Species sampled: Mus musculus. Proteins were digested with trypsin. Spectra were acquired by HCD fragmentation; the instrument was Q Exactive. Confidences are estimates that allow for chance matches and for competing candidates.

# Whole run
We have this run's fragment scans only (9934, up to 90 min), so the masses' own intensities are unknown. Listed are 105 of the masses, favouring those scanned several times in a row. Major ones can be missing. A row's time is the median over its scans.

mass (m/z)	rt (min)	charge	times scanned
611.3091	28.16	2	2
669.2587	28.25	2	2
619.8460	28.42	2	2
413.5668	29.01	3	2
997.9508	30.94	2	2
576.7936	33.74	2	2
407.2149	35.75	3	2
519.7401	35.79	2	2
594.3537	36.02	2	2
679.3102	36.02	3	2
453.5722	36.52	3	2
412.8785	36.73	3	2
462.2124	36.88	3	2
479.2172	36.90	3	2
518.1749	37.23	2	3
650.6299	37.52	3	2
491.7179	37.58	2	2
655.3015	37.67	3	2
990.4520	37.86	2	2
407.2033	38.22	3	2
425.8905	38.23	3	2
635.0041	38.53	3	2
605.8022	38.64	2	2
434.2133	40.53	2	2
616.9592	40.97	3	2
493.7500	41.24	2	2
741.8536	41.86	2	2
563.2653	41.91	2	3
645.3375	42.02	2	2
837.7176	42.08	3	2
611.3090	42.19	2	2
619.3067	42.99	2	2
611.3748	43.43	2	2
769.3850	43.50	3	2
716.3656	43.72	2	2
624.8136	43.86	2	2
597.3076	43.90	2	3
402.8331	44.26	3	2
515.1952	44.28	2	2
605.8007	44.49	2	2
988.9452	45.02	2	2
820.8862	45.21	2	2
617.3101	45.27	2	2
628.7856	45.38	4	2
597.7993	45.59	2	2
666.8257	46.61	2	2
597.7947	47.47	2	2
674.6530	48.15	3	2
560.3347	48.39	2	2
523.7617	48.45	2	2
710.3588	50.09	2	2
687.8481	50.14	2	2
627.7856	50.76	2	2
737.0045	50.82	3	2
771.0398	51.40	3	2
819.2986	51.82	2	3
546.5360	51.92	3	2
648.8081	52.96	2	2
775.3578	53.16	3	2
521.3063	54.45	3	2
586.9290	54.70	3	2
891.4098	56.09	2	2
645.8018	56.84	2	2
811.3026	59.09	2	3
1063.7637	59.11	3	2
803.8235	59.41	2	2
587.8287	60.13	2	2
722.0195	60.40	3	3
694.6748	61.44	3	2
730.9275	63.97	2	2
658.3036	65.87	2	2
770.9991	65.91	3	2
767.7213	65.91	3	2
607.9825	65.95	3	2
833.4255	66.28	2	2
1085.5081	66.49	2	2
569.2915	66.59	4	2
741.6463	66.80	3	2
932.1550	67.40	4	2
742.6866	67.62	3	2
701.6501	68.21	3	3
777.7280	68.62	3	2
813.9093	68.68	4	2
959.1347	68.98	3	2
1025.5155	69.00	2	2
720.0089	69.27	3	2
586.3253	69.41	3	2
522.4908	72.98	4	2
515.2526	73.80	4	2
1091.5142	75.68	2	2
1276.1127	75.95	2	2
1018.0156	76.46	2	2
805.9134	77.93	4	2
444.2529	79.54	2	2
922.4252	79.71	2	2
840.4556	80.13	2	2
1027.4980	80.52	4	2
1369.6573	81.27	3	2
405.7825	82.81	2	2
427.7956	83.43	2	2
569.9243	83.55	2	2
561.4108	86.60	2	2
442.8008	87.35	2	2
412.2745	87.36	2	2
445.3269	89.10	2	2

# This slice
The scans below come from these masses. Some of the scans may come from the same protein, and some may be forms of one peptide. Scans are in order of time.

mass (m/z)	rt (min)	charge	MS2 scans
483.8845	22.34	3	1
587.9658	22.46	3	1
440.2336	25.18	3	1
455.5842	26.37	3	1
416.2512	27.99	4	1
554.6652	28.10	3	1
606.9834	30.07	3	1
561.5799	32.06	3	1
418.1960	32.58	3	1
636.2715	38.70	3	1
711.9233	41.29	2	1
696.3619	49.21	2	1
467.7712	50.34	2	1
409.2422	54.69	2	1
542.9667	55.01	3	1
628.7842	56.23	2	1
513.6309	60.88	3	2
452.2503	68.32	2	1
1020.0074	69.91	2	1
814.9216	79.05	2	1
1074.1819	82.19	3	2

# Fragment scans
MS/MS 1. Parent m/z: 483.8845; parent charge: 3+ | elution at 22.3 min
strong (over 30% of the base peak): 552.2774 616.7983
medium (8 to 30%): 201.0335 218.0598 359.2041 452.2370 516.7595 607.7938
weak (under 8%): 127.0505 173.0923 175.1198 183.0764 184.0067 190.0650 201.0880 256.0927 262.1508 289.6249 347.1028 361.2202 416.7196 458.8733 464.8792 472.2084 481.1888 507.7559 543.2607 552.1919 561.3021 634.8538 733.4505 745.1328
Ion assignments: 175.1198 y1, 262.1508 y2, 361.2202 y3, 561.3021 y5, 359.2041 y6^2, 416.7196 y7^2, 452.2370 y8^2, 516.7595 y9^2, 552.2774 y10^2, 616.7983 y11^2, 464.8792 y12^3, 218.0598 b2, 347.1028 b3, 507.7559 y9-H2O^2, 607.7938 y11-H2O^2, 190.0650 a2, 173.0923 internal EA-CO, 183.0764 internal EA-H2O, 201.0880 internal EA
First choice: GC[+57.0215]EAEADRAEVSR
Estimated probability: 99%
Alternative assignments: -
Protein: RRP12-like protein (Rrp12, Q6P5B0)

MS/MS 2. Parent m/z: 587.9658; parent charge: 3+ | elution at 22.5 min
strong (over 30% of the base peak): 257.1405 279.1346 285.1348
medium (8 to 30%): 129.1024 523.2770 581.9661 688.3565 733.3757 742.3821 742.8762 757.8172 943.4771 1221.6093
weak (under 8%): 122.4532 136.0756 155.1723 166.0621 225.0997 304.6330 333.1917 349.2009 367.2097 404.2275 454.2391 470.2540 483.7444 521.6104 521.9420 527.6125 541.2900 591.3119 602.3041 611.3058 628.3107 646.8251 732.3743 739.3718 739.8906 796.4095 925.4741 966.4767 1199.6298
Ion assignments: 279.1346 y2, 732.3743 y6, 966.4767 y8, 483.7444 y8^2, 1221.6093 y11, 611.3058 y11^2, 646.8251 y12^2, 285.1348 b2, 470.2540 b4, 541.2900 b5, 796.4095 b8, 742.3821 b14^2, 628.3107 y5-NH3, 602.3041 y11-H2O^2, 523.2770 b5-H2O, 733.3757 b14-H2O^2, 257.1405 a2, 581.9661 prec-H2O^3, 225.0997 internal HS, 333.1917 internal FGK, 349.2009 internal HTK-H2O, 367.2097 internal HTK, 404.2275 internal FGKA, 454.2391 internal SHTK, 688.3565 internal PHSHTK, 136.0756 imm. Y
First choice: HFGKAPGTPHSHTKPY
Estimated probability: 90%
Alternative assignments: -
Protein: Large ribosomal subunit protein eL18 (Rpl18, P35980)

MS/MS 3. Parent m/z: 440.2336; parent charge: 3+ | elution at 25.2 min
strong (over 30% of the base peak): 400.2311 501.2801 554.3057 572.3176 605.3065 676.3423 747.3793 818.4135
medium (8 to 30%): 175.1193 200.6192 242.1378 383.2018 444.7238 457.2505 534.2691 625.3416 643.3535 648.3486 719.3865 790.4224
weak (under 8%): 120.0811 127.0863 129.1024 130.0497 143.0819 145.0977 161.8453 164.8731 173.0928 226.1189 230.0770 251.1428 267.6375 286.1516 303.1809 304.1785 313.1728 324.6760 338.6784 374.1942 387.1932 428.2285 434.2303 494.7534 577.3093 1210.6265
Ion assignments: 175.1193 y1, 303.1809 y2, 400.2311 y3, 200.6192 y3^2, 501.2801 y4, 251.1428 y4^2, 572.3176 y5, 643.3535 y6, 304.1785 b2, 534.2691 b4, 267.6375 b4^2, 605.3065 b5, 676.3423 b6, 338.6784 b6^2, 747.3793 b7, 374.1942 b7^2, 818.4135 b8, 286.1516 y2-NH3, 383.2018 y3-NH3, 242.1378 y4-H2O^2, 554.3057 y5-H2O, 625.3416 y6-H2O, 313.1728 y6-H2O^2, 577.3093 y11-H2O^2, 648.3486 a6, 719.3865 a7, 790.4224 a8, 434.2303 prec-H2O^3, 143.0819 internal AA, 145.0977 internal AT-CO, 173.0928 internal AT, 226.1189 internal PQ, 120.0811 imm. F
First choice: FRTEAAAATPQR
Estimated probability: 99%
Alternative assignments: -
Protein: BAG family molecular chaperone regulator 3 (Bag3, Q9JLV1)

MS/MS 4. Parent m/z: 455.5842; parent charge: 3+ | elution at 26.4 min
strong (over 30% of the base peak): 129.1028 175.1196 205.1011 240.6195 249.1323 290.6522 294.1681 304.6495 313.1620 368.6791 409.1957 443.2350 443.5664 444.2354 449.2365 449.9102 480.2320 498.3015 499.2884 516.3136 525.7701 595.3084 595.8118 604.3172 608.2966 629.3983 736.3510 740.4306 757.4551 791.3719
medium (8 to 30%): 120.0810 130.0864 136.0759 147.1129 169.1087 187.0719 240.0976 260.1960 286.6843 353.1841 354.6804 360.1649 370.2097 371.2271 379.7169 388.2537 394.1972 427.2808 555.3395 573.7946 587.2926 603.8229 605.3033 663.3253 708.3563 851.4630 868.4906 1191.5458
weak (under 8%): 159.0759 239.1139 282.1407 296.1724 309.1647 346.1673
Ion assignments: 147.1129 y1, 260.1960 y2, 388.2537 y3, 516.3136 y4, 629.3983 y5, 757.4551 y6, 294.1681 b2, 409.1957 b3, 205.1011 b3^2, 480.2320 b4, 240.6195 b4^2, 608.2966 b5, 304.6495 b5^2, 736.3510 b6, 368.6791 b6^2, 129.1028 y1-H2O, 130.0864 y1-NH3, 371.2271 y3-NH3, 498.3015 y4-H2O, 499.2884 y4-NH3, 740.4306 y6-NH3, 868.4906 y7-NH3, 595.8118 y10-H2O^2, 360.1649 b6-NH3^2, 708.3563 a6, 449.9102 prec-NH3^3, 159.0759 internal DA-CO, 187.0719 internal DA, 370.2097 internal QQL
First choice: RHDAQQLQQLK
Estimated probability: 99%
Alternative assignments: -
Protein: Retinitis pigmentosa 9 protein homolog (rp9, P97762)

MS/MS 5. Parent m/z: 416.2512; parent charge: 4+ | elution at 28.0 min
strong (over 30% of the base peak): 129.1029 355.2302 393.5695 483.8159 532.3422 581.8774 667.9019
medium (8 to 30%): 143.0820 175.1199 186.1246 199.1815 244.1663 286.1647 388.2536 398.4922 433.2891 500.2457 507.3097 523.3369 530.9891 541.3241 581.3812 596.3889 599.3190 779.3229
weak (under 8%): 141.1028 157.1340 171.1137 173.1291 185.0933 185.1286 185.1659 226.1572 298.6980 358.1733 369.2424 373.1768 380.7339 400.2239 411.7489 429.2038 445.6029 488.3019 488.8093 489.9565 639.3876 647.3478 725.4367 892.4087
Ion assignments: 175.1199 y1, 581.3812 y5, 369.2424 y6^2, 433.2891 y7^2, 483.8159 y8^2, 532.3422 y9^2, 355.2302 y9^3, 581.8774 y10^2, 388.2536 y10^3, 639.3876 y11^2, 667.9019 y12^2, 445.6029 y12^3, 488.3019 y13^3, 507.3097 y14^3, 380.7339 y14^4, 530.9891 y15^3, 398.4922 y15^4, 143.0820 b2, 500.2457 b6, 599.3190 b7, 523.3369 y9-H2O^2, 411.7489 prec-H2O^4, 186.1246 internal GK, 358.1733 internal GKGD, 400.2239 internal KGDV
First choice: AAGKGDVPTKRPPVLR
Estimated probability: 99%
Alternative assignments: -
Protein: Large ribosomal subunit protein eL8 (Rpl7a, P12970)

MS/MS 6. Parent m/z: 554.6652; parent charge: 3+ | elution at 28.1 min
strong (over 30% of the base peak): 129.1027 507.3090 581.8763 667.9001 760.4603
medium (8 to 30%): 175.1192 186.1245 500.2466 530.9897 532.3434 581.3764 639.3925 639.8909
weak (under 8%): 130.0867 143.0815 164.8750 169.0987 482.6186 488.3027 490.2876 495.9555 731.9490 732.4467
Same neutral mass as scan 5, at another charge and at about the same time. The peaks in common include that scan's y5, y9^2, y10^2, y11^2, y12^2, y13^3, y14^3 and y15^3.
Ion assignments: 175.1192 y1, 581.3764 y5, 532.3434 y9^2, 581.8763 y10^2, 639.3925 y11^2, 667.9001 y12^2, 731.9490 y13^2, 488.3027 y13^3, 760.4603 y14^2, 507.3090 y14^3, 530.9897 y15^3, 143.0815 b2, 500.2466 b6, 186.1245 internal GK, 639.8909 y11^2 M+1, 732.4467 y13^2 M+1
First choice: AAGKGDVPTKRPPVLR
Estimated probability: 99%
Alternative assignments: -
Protein: Large ribosomal subunit protein eL8 (Rpl7a, P12970)

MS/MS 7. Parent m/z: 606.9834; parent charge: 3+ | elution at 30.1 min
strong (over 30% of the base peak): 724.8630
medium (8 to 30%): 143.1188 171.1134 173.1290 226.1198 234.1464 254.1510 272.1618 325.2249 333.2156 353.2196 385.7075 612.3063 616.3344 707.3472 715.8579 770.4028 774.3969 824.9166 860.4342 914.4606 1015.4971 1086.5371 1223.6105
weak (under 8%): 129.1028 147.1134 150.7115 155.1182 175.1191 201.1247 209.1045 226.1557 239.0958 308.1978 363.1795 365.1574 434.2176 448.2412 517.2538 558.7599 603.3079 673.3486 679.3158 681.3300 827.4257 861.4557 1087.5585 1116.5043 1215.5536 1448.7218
Ion assignments: 147.1134 y1, 234.1464 y2, 333.2156 y3, 448.2412 y4, 616.3344 y6, 673.3486 y7, 770.4028 y8, 385.7075 y8^2, 827.4257 y9, 914.4606 y10, 1015.4971 y11, 1086.5371 y12, 1223.6105 y13, 612.3063 y13^2, 1448.7218 y15, 724.8630 y15^2, 774.3969 y16^2, 824.9166 y17^2, 860.4342 y18^2, 171.1134 b2, 272.1618 b3, 129.1028 y1-H2O, 603.3079 y13-H2O^2, 715.8579 y15-H2O^2, 254.1510 b3-H2O, 353.2196 b4-H2O, 143.1188 a2, 173.1290 internal TV-CO, 201.1247 internal TV, 209.1045 internal HA, 226.1198 internal PQ, 363.1795 internal PQH, 434.2176 internal PQHA
First choice: VATVPQHATSGPGPADVSK
Estimated probability: 99%
Alternative assignments: -
Protein: Filamin-A (Flna, Q8BTM8)

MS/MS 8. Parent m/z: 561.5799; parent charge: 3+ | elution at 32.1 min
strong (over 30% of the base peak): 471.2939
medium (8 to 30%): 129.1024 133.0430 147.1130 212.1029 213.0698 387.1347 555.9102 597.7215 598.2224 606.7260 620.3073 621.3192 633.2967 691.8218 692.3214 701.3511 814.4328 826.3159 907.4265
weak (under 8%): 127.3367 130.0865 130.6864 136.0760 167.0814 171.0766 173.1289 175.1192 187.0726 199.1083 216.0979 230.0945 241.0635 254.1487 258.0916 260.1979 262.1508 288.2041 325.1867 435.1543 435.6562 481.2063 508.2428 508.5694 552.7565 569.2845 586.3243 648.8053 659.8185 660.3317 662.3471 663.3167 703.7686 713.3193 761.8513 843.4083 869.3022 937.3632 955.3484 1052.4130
Ion assignments: 147.1130 y1, 260.1979 y2, 471.2939 y4, 586.3243 y5, 701.3511 y6, 814.4328 y7, 648.8053 y11^2, 761.8513 y13^2, 258.0916 b2, 387.1347 b3, 869.3022 b7, 435.1543 b7^2, 606.7260 b10^2, 129.1024 y1-H2O, 130.0865 y1-NH3, 597.7215 b10-H2O^2, 133.0430 a1, 230.0945 a2, 555.9102 prec-NH3^3, 212.1029 internal PN, 325.1867 internal PNL, 481.2063 internal HLDD, 435.6562 b7^2 M+1, 598.2224 b10-H2O^2 M+1
First choice: C[+57.0215]PEC[+57.0215]GQHLDDPNLK
Estimated probability: 99%
Alternative assignments: -
Protein: DNA (cytosine-5)-methyltransferase 1 (Dnmt1, P13864)

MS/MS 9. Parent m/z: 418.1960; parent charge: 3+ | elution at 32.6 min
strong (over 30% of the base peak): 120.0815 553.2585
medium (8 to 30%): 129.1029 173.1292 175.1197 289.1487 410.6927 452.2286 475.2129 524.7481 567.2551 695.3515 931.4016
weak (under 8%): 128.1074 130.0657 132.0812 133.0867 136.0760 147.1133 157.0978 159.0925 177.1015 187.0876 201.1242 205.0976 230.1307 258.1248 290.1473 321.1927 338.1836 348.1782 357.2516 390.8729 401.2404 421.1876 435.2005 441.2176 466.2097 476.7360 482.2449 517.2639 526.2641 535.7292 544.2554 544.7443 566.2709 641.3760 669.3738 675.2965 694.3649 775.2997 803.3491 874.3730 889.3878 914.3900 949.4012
Ion assignments: 175.1197 y1, 290.1473 y2, 421.1876 y3, 289.1487 y4^2, 410.6927 y6^2, 475.2129 y7^2, 524.7481 y8^2, 553.2585 y9^2, 205.0976 b2, 675.2965 y5-NH3, 803.3491 y6-NH3, 931.4016 y7-H2O, 466.2097 y7-H2O^2, 544.2554 y9-H2O^2, 544.7443 y9-NH3^2, 187.0876 b2-H2O, 177.1015 a2, 129.1029 internal GV-CO, 157.0978 internal GV, 120.0815 imm. F
First choice: FGVEQDRMDR
Estimated probability: 99%
Alternative assignments: -
Protein: Src substrate cortactin (Cttn, Q60598)

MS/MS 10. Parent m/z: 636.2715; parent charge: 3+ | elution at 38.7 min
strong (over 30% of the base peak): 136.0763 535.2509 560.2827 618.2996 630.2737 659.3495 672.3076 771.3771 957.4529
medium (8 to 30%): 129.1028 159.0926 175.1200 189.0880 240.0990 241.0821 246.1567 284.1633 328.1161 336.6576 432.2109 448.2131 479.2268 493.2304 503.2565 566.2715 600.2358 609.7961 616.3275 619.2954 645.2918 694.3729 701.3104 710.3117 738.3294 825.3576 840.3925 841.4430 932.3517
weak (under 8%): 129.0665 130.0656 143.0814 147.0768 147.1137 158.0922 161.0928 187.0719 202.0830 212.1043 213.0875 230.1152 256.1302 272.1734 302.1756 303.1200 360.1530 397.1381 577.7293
Ion assignments: 175.1200 y1, 448.2131 y4, 535.2509 y5, 672.3076 y6, 336.6576 y6^2, 771.3771 y7, 957.4529 y8, 479.2268 y8^2, 645.2918 y11^2, 738.3294 y13^2, 825.3576 y15^2, 158.0922 y1-NH3, 360.1530 y3-NH3, 240.0990 b2-H2O, 241.0821 b2-NH3, 328.1161 b3-NH3, 600.2358 b6-H2O, 932.3517 b9-H2O, 230.1152 a2, 630.2737 prec-H2O^3, 187.0719 internal GE, 202.0830 internal NS, 159.0926 imm. W
First choice: QESSGENSMWVHSASDR
Estimated probability: 99%
Alternative assignments: -
Protein: Corepressor interacting with RBPJ 1 (Cir1, Q9DA19)

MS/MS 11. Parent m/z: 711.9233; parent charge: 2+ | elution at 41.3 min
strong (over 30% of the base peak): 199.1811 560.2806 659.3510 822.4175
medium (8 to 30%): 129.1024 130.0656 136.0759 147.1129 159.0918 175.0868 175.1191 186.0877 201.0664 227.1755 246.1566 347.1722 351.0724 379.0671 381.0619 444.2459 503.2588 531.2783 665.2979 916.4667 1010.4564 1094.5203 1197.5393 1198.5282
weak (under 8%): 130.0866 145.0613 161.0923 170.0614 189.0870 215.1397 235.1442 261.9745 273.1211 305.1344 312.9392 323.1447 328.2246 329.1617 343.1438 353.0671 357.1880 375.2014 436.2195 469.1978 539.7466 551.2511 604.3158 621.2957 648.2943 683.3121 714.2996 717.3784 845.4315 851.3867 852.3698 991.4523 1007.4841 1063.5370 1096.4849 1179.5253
Ion assignments: none
First choice: none found

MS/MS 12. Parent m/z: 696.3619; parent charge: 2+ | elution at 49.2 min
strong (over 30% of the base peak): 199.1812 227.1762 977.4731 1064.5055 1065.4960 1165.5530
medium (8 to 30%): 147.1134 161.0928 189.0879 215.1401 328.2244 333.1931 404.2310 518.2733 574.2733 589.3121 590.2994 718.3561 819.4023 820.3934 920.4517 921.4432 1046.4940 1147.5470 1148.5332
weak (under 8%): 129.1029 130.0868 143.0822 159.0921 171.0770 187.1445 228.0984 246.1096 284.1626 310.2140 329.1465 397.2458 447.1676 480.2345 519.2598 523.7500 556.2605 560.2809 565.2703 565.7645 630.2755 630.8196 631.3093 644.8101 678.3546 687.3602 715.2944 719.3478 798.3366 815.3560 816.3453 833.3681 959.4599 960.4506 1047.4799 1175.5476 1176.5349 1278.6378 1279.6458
Ion assignments: none
First choice: unidentified

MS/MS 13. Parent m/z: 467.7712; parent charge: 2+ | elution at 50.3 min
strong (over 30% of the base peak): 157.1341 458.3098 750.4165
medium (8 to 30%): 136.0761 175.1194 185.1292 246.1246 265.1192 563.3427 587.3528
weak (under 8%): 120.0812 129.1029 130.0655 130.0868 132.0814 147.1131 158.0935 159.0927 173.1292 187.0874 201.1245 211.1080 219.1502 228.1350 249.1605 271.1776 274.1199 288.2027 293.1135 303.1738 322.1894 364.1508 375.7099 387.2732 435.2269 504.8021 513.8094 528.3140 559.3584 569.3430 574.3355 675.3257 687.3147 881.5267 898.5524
Ion assignments: 175.1194 y1, 288.2027 y2, 387.2732 y3, 458.3098 y4, 587.3528 y5, 750.4165 y6, 375.7099 y6^2, 185.1292 b2, 158.0935 y1-NH3, 271.1776 y2-NH3, 569.3430 y5-H2O, 157.1341 a2, 265.1192 internal YE-CO, 293.1135 internal YE, 364.1508 internal YEA, 136.0761 imm. Y
First choice: AIYEAVLR
Estimated probability: 99%
Alternative assignments: -
Protein: Xaa-Pro dipeptidase (Pepd, Q11136)

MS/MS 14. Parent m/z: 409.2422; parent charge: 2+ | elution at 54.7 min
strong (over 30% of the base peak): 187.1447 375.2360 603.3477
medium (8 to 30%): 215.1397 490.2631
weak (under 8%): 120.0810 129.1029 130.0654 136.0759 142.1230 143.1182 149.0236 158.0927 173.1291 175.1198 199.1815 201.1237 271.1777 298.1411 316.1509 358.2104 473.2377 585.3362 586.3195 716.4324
Ion assignments: 175.1198 y1, 375.2360 y3, 490.2631 y4, 603.3477 y5, 716.4324 y6, 215.1397 b2, 158.0927 y1-NH3, 271.1777 y2-NH3, 358.2104 y3-NH3, 473.2377 y4-NH3, 585.3362 y5-H2O, 586.3195 y5-NH3, 187.1447 a2, 173.1291 internal SL-CO, 201.1237 internal SL, 298.1411 internal LDS-H2O, 316.1509 internal LDS
First choice: TLLDSLR
Estimated probability: 99%
Alternative assignments: -
Protein: RRP12-like protein (Rrp12, Q6P5B0)

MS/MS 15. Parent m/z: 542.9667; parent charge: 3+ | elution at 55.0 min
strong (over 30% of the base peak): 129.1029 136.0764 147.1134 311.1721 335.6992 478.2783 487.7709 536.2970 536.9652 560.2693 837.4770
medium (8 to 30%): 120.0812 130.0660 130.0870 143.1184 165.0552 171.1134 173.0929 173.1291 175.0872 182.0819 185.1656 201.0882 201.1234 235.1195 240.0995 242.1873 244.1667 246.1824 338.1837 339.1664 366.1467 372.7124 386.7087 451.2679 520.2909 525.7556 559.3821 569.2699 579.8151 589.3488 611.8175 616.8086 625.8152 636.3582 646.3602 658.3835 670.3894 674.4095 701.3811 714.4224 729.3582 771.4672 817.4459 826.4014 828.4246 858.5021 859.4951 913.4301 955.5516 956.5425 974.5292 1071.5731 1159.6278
Ion assignments: none
First choice: no reliable match

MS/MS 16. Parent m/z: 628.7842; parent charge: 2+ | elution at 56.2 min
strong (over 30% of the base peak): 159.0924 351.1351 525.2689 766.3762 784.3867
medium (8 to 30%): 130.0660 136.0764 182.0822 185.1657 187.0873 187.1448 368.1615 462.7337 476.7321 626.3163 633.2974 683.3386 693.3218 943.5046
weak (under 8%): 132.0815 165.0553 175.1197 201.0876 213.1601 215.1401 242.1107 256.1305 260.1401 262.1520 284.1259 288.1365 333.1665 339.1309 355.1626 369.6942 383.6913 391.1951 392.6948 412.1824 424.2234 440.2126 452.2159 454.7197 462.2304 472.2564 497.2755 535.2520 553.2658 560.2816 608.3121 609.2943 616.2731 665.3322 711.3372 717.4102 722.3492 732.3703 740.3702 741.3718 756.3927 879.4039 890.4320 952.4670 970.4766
Ion assignments: none
First choice: unassigned

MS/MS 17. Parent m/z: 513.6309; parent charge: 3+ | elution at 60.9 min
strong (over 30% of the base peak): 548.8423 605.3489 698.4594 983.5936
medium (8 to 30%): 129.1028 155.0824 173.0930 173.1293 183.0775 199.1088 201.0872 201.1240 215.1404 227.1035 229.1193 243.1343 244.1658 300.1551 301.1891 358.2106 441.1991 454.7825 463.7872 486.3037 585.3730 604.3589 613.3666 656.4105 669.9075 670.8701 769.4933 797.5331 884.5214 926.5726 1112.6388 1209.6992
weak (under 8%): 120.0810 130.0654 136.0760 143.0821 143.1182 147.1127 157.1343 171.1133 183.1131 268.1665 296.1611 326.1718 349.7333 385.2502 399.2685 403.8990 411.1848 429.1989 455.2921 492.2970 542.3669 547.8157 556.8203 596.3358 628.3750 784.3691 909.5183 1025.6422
Ion assignments: 147.1127 y1, 244.1658 y2, 358.2106 y3, 486.3037 y4, 585.3730 y5, 698.4594 y6, 349.7333 y6^2, 797.5331 y7, 399.2685 y7^2, 926.5726 y8, 463.7872 y8^2, 1025.6422 y9, 548.8423 y10^2, 613.3666 y11^2, 669.9075 y12^2, 201.0872 b2, 129.1028 y1-H2O, 454.7825 y8-H2O^2, 604.3589 y11-H2O^2, 183.0775 b2-H2O, 296.1611 b3-H2O, 173.0930 a2, 300.1551 internal EAV, 429.1989 internal EAVE
First choice: EALEAVEVLVKNPK
Estimated probability: 99%
Alternative assignments: -
Protein: Cytoskeleton-associated protein 5 (Ckap5, A2AGT5)

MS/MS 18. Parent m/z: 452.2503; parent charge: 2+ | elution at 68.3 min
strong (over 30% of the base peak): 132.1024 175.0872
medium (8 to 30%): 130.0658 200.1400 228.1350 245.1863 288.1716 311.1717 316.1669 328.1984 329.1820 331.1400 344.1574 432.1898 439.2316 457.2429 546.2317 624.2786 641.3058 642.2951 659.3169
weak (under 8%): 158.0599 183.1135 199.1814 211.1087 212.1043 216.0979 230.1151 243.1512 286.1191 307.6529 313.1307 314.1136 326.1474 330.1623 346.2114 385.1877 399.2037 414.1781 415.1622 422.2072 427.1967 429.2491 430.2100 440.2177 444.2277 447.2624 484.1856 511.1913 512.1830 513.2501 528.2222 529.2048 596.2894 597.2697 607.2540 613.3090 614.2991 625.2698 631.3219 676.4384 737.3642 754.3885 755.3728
Ion assignments: 132.1024 y1, 245.1863 y2, 447.2624 y4, 328.1984 b3, 457.2429 b4, 659.3169 b6, 330.1623 b6^2, 311.1717 b3-NH3, 439.2316 b4-H2O, 440.2177 b4-NH3, 641.3058 b6-H2O, 642.2951 b6-NH3, 754.3885 b7-H2O, 755.3728 b7-NH3, 429.2491 a4, 631.3219 a6, 316.1669 internal MAL, 329.1820 internal KAE
First choice: QKAEMALL
Estimated probability: 95%
Alternative assignments: -
Protein: ESF1 homolog (Esf1, Q3V1V3)

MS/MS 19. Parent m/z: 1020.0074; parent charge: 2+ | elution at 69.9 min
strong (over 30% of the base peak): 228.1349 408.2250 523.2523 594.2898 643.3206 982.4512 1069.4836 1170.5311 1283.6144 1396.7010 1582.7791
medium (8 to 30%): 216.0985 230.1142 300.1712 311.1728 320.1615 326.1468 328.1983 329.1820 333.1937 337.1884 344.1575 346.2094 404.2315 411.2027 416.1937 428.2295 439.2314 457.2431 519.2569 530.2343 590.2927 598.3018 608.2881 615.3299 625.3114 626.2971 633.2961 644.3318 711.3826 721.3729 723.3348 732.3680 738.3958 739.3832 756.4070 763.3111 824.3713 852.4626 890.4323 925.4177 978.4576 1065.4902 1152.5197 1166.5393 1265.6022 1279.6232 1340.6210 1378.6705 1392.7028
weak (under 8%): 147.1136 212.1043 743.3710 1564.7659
Ion assignments: none
First choice: no reliable match

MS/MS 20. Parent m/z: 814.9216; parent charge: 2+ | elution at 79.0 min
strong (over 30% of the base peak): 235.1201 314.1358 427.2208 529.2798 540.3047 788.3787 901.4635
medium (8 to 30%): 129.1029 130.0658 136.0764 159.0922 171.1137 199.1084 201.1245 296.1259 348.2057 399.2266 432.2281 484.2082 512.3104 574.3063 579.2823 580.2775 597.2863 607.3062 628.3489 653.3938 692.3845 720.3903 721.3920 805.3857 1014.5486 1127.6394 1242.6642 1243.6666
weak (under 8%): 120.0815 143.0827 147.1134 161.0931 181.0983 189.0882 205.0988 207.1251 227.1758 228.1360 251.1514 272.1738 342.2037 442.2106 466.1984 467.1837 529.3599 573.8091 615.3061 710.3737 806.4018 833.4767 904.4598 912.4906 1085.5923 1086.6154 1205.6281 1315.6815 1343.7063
Ion assignments: 432.2281 y3, 529.2798 y4, 628.3489 y5, 788.3787 y6, 901.4635 y7, 1014.5486 y8, 1127.6394 y9, 1242.6642 y10, 1343.7063 y11, 189.0882 b2, 615.3061 b6, 484.2082 b5-H2O, 597.2863 b6-H2O, 710.3737 b7-H2O, 161.0931 a2, 296.1259 internal PTD-H2O, 314.1358 internal PTD, 342.2037 internal DLI, 348.2057 internal PHL, 427.2208 internal PTDL, 540.3047 internal PTDLI, 653.3938 internal PTDLIL, 136.0764 imm. Y, 1243.6666 y10 M+1
First choice: STPTDLILC[+57.0215]VPHLY
Estimated probability: 99%
Alternative assignments: -
Protein: Cytoskeleton-associated protein 5 (Ckap5, A2AGT5)

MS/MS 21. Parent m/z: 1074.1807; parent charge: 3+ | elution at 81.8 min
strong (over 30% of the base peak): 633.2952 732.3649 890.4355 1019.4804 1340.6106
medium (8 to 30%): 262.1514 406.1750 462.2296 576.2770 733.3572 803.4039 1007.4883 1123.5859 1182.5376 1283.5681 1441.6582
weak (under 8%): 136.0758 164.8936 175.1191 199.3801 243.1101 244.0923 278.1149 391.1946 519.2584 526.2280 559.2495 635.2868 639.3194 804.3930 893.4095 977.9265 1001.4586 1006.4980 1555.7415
Ion assignments: none
First choice: unassigned

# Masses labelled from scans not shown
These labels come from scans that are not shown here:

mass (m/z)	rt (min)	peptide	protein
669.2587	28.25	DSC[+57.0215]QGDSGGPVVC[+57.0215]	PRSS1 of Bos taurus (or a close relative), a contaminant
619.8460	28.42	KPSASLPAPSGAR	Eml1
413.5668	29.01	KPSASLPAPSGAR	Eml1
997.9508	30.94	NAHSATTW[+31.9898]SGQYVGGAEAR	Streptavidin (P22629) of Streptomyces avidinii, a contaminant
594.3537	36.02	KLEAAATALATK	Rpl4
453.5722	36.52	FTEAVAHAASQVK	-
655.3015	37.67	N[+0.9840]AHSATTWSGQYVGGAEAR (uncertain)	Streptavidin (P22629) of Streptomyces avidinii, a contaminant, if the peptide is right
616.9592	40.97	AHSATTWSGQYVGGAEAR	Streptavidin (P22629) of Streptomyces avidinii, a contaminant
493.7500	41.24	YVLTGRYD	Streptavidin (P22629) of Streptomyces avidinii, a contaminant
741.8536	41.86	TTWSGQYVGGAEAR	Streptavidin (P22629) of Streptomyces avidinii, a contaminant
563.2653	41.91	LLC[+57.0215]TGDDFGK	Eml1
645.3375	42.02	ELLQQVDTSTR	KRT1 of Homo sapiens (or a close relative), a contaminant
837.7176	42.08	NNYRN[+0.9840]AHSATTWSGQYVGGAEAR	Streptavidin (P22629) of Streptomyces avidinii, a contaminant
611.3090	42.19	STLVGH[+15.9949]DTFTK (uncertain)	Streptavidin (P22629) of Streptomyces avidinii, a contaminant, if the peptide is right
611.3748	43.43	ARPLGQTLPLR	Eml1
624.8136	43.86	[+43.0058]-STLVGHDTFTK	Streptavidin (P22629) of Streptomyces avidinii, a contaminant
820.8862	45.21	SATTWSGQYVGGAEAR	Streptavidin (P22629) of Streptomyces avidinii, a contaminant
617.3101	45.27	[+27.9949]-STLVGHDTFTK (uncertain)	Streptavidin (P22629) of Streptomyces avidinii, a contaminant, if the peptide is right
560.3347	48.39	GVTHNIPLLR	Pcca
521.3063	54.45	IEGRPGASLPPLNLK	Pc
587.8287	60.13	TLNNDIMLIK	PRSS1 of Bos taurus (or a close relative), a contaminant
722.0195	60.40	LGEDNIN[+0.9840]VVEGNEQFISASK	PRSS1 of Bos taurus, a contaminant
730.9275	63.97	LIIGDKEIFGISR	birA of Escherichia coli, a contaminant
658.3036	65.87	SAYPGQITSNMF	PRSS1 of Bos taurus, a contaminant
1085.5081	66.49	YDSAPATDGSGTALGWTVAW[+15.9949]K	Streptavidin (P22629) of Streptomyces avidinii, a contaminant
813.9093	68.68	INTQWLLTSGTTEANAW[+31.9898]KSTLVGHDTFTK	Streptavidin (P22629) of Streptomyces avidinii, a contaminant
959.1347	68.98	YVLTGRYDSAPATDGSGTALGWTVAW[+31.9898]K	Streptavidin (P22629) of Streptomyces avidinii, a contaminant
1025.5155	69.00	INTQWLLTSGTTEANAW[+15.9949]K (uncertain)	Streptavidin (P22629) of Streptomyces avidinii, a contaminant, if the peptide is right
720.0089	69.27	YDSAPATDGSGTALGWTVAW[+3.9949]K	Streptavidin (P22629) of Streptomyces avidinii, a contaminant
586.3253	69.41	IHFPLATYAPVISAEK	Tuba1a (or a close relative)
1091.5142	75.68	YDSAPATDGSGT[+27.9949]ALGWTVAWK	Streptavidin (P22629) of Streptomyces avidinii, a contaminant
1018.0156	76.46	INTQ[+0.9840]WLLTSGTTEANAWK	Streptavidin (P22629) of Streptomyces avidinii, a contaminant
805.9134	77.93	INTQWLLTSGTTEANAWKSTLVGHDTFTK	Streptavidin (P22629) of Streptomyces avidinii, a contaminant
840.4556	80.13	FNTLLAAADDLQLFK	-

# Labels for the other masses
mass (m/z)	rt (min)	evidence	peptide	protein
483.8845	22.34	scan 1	GC[+57.0215]EAEADRAEVSR	Rrp12
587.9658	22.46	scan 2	HFGKAPGTPHSHTKPY	Rpl18
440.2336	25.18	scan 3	FRTEAAAATPQR	Bag3
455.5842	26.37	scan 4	RHDAQQLQQLK	rp9
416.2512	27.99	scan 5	AAGKGDVPTKRPPVLR	Rpl7a
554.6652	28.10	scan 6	AAGKGDVPTKRPPVLR	Rpl7a
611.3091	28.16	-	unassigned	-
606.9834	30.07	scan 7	VATVPQHATSGPGPADVSK	Flna
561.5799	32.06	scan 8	C[+57.0215]PEC[+57.0215]GQHLDDPNLK	Dnmt1
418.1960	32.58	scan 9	FGVEQDRMDR	Cttn
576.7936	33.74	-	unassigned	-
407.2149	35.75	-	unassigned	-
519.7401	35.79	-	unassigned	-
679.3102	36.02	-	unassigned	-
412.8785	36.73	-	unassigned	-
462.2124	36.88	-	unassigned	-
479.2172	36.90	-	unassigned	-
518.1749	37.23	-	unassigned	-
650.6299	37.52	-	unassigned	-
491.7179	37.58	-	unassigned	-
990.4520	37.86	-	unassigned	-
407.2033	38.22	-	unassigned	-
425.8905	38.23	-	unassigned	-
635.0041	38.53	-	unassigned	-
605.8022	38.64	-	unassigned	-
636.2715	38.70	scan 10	QESSGENSMWVHSASDR	Cir1
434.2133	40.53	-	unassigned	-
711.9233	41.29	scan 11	unassigned	-
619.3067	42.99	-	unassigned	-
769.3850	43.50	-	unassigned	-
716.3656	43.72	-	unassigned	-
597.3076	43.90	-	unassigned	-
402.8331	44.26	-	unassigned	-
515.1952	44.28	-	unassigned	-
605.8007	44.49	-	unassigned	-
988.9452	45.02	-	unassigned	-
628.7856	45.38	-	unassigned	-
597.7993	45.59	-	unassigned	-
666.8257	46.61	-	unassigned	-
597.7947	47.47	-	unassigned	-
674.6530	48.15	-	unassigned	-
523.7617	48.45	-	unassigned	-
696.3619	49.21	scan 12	unassigned	-
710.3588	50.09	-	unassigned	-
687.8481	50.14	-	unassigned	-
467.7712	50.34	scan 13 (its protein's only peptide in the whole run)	AIYEAVLR	Pepd (rests on one peptide)
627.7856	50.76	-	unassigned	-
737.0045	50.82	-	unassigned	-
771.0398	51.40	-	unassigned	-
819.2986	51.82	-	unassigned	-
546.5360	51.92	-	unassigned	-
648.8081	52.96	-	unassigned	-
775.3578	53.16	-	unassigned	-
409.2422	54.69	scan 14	TLLDSLR	Rrp12
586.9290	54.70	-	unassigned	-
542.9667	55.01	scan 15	unassigned	-
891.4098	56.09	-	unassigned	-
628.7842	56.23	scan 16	unassigned	-
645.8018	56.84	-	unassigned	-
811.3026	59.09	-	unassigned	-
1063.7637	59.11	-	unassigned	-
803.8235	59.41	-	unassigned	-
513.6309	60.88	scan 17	EALEAVEVLVKNPK	Ckap5
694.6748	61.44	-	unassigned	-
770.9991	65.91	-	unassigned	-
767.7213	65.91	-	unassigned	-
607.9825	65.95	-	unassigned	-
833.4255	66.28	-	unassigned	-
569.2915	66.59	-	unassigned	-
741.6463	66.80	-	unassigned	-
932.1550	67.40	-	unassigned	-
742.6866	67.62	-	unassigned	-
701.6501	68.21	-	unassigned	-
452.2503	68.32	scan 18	QKAEMALL	Esf1
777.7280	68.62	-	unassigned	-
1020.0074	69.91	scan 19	unassigned	-
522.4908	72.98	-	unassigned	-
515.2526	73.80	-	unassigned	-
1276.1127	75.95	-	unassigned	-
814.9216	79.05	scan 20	STPTDLILC[+57.0215]VPHLY	Ckap5
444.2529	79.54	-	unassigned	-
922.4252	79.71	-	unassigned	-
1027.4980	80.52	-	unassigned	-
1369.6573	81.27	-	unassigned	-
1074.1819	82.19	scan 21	unassigned	-
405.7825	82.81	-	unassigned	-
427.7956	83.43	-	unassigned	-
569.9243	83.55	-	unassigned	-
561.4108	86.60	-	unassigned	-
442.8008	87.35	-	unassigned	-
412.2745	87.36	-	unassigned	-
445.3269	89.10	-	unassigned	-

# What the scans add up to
- Scans 1 and 14: 2 peptides of RRP12-like protein (Rrp12, Q6P5B0). These scans cover residues 673-685 and 821-827 of its 1295 residues.
- Scans 17 and 20: 2 peptides of Cytoskeleton-associated protein 5 (Ckap5, A2AGT5). These scans cover residues 298-311 and 1011-1024 of its 2032 residues.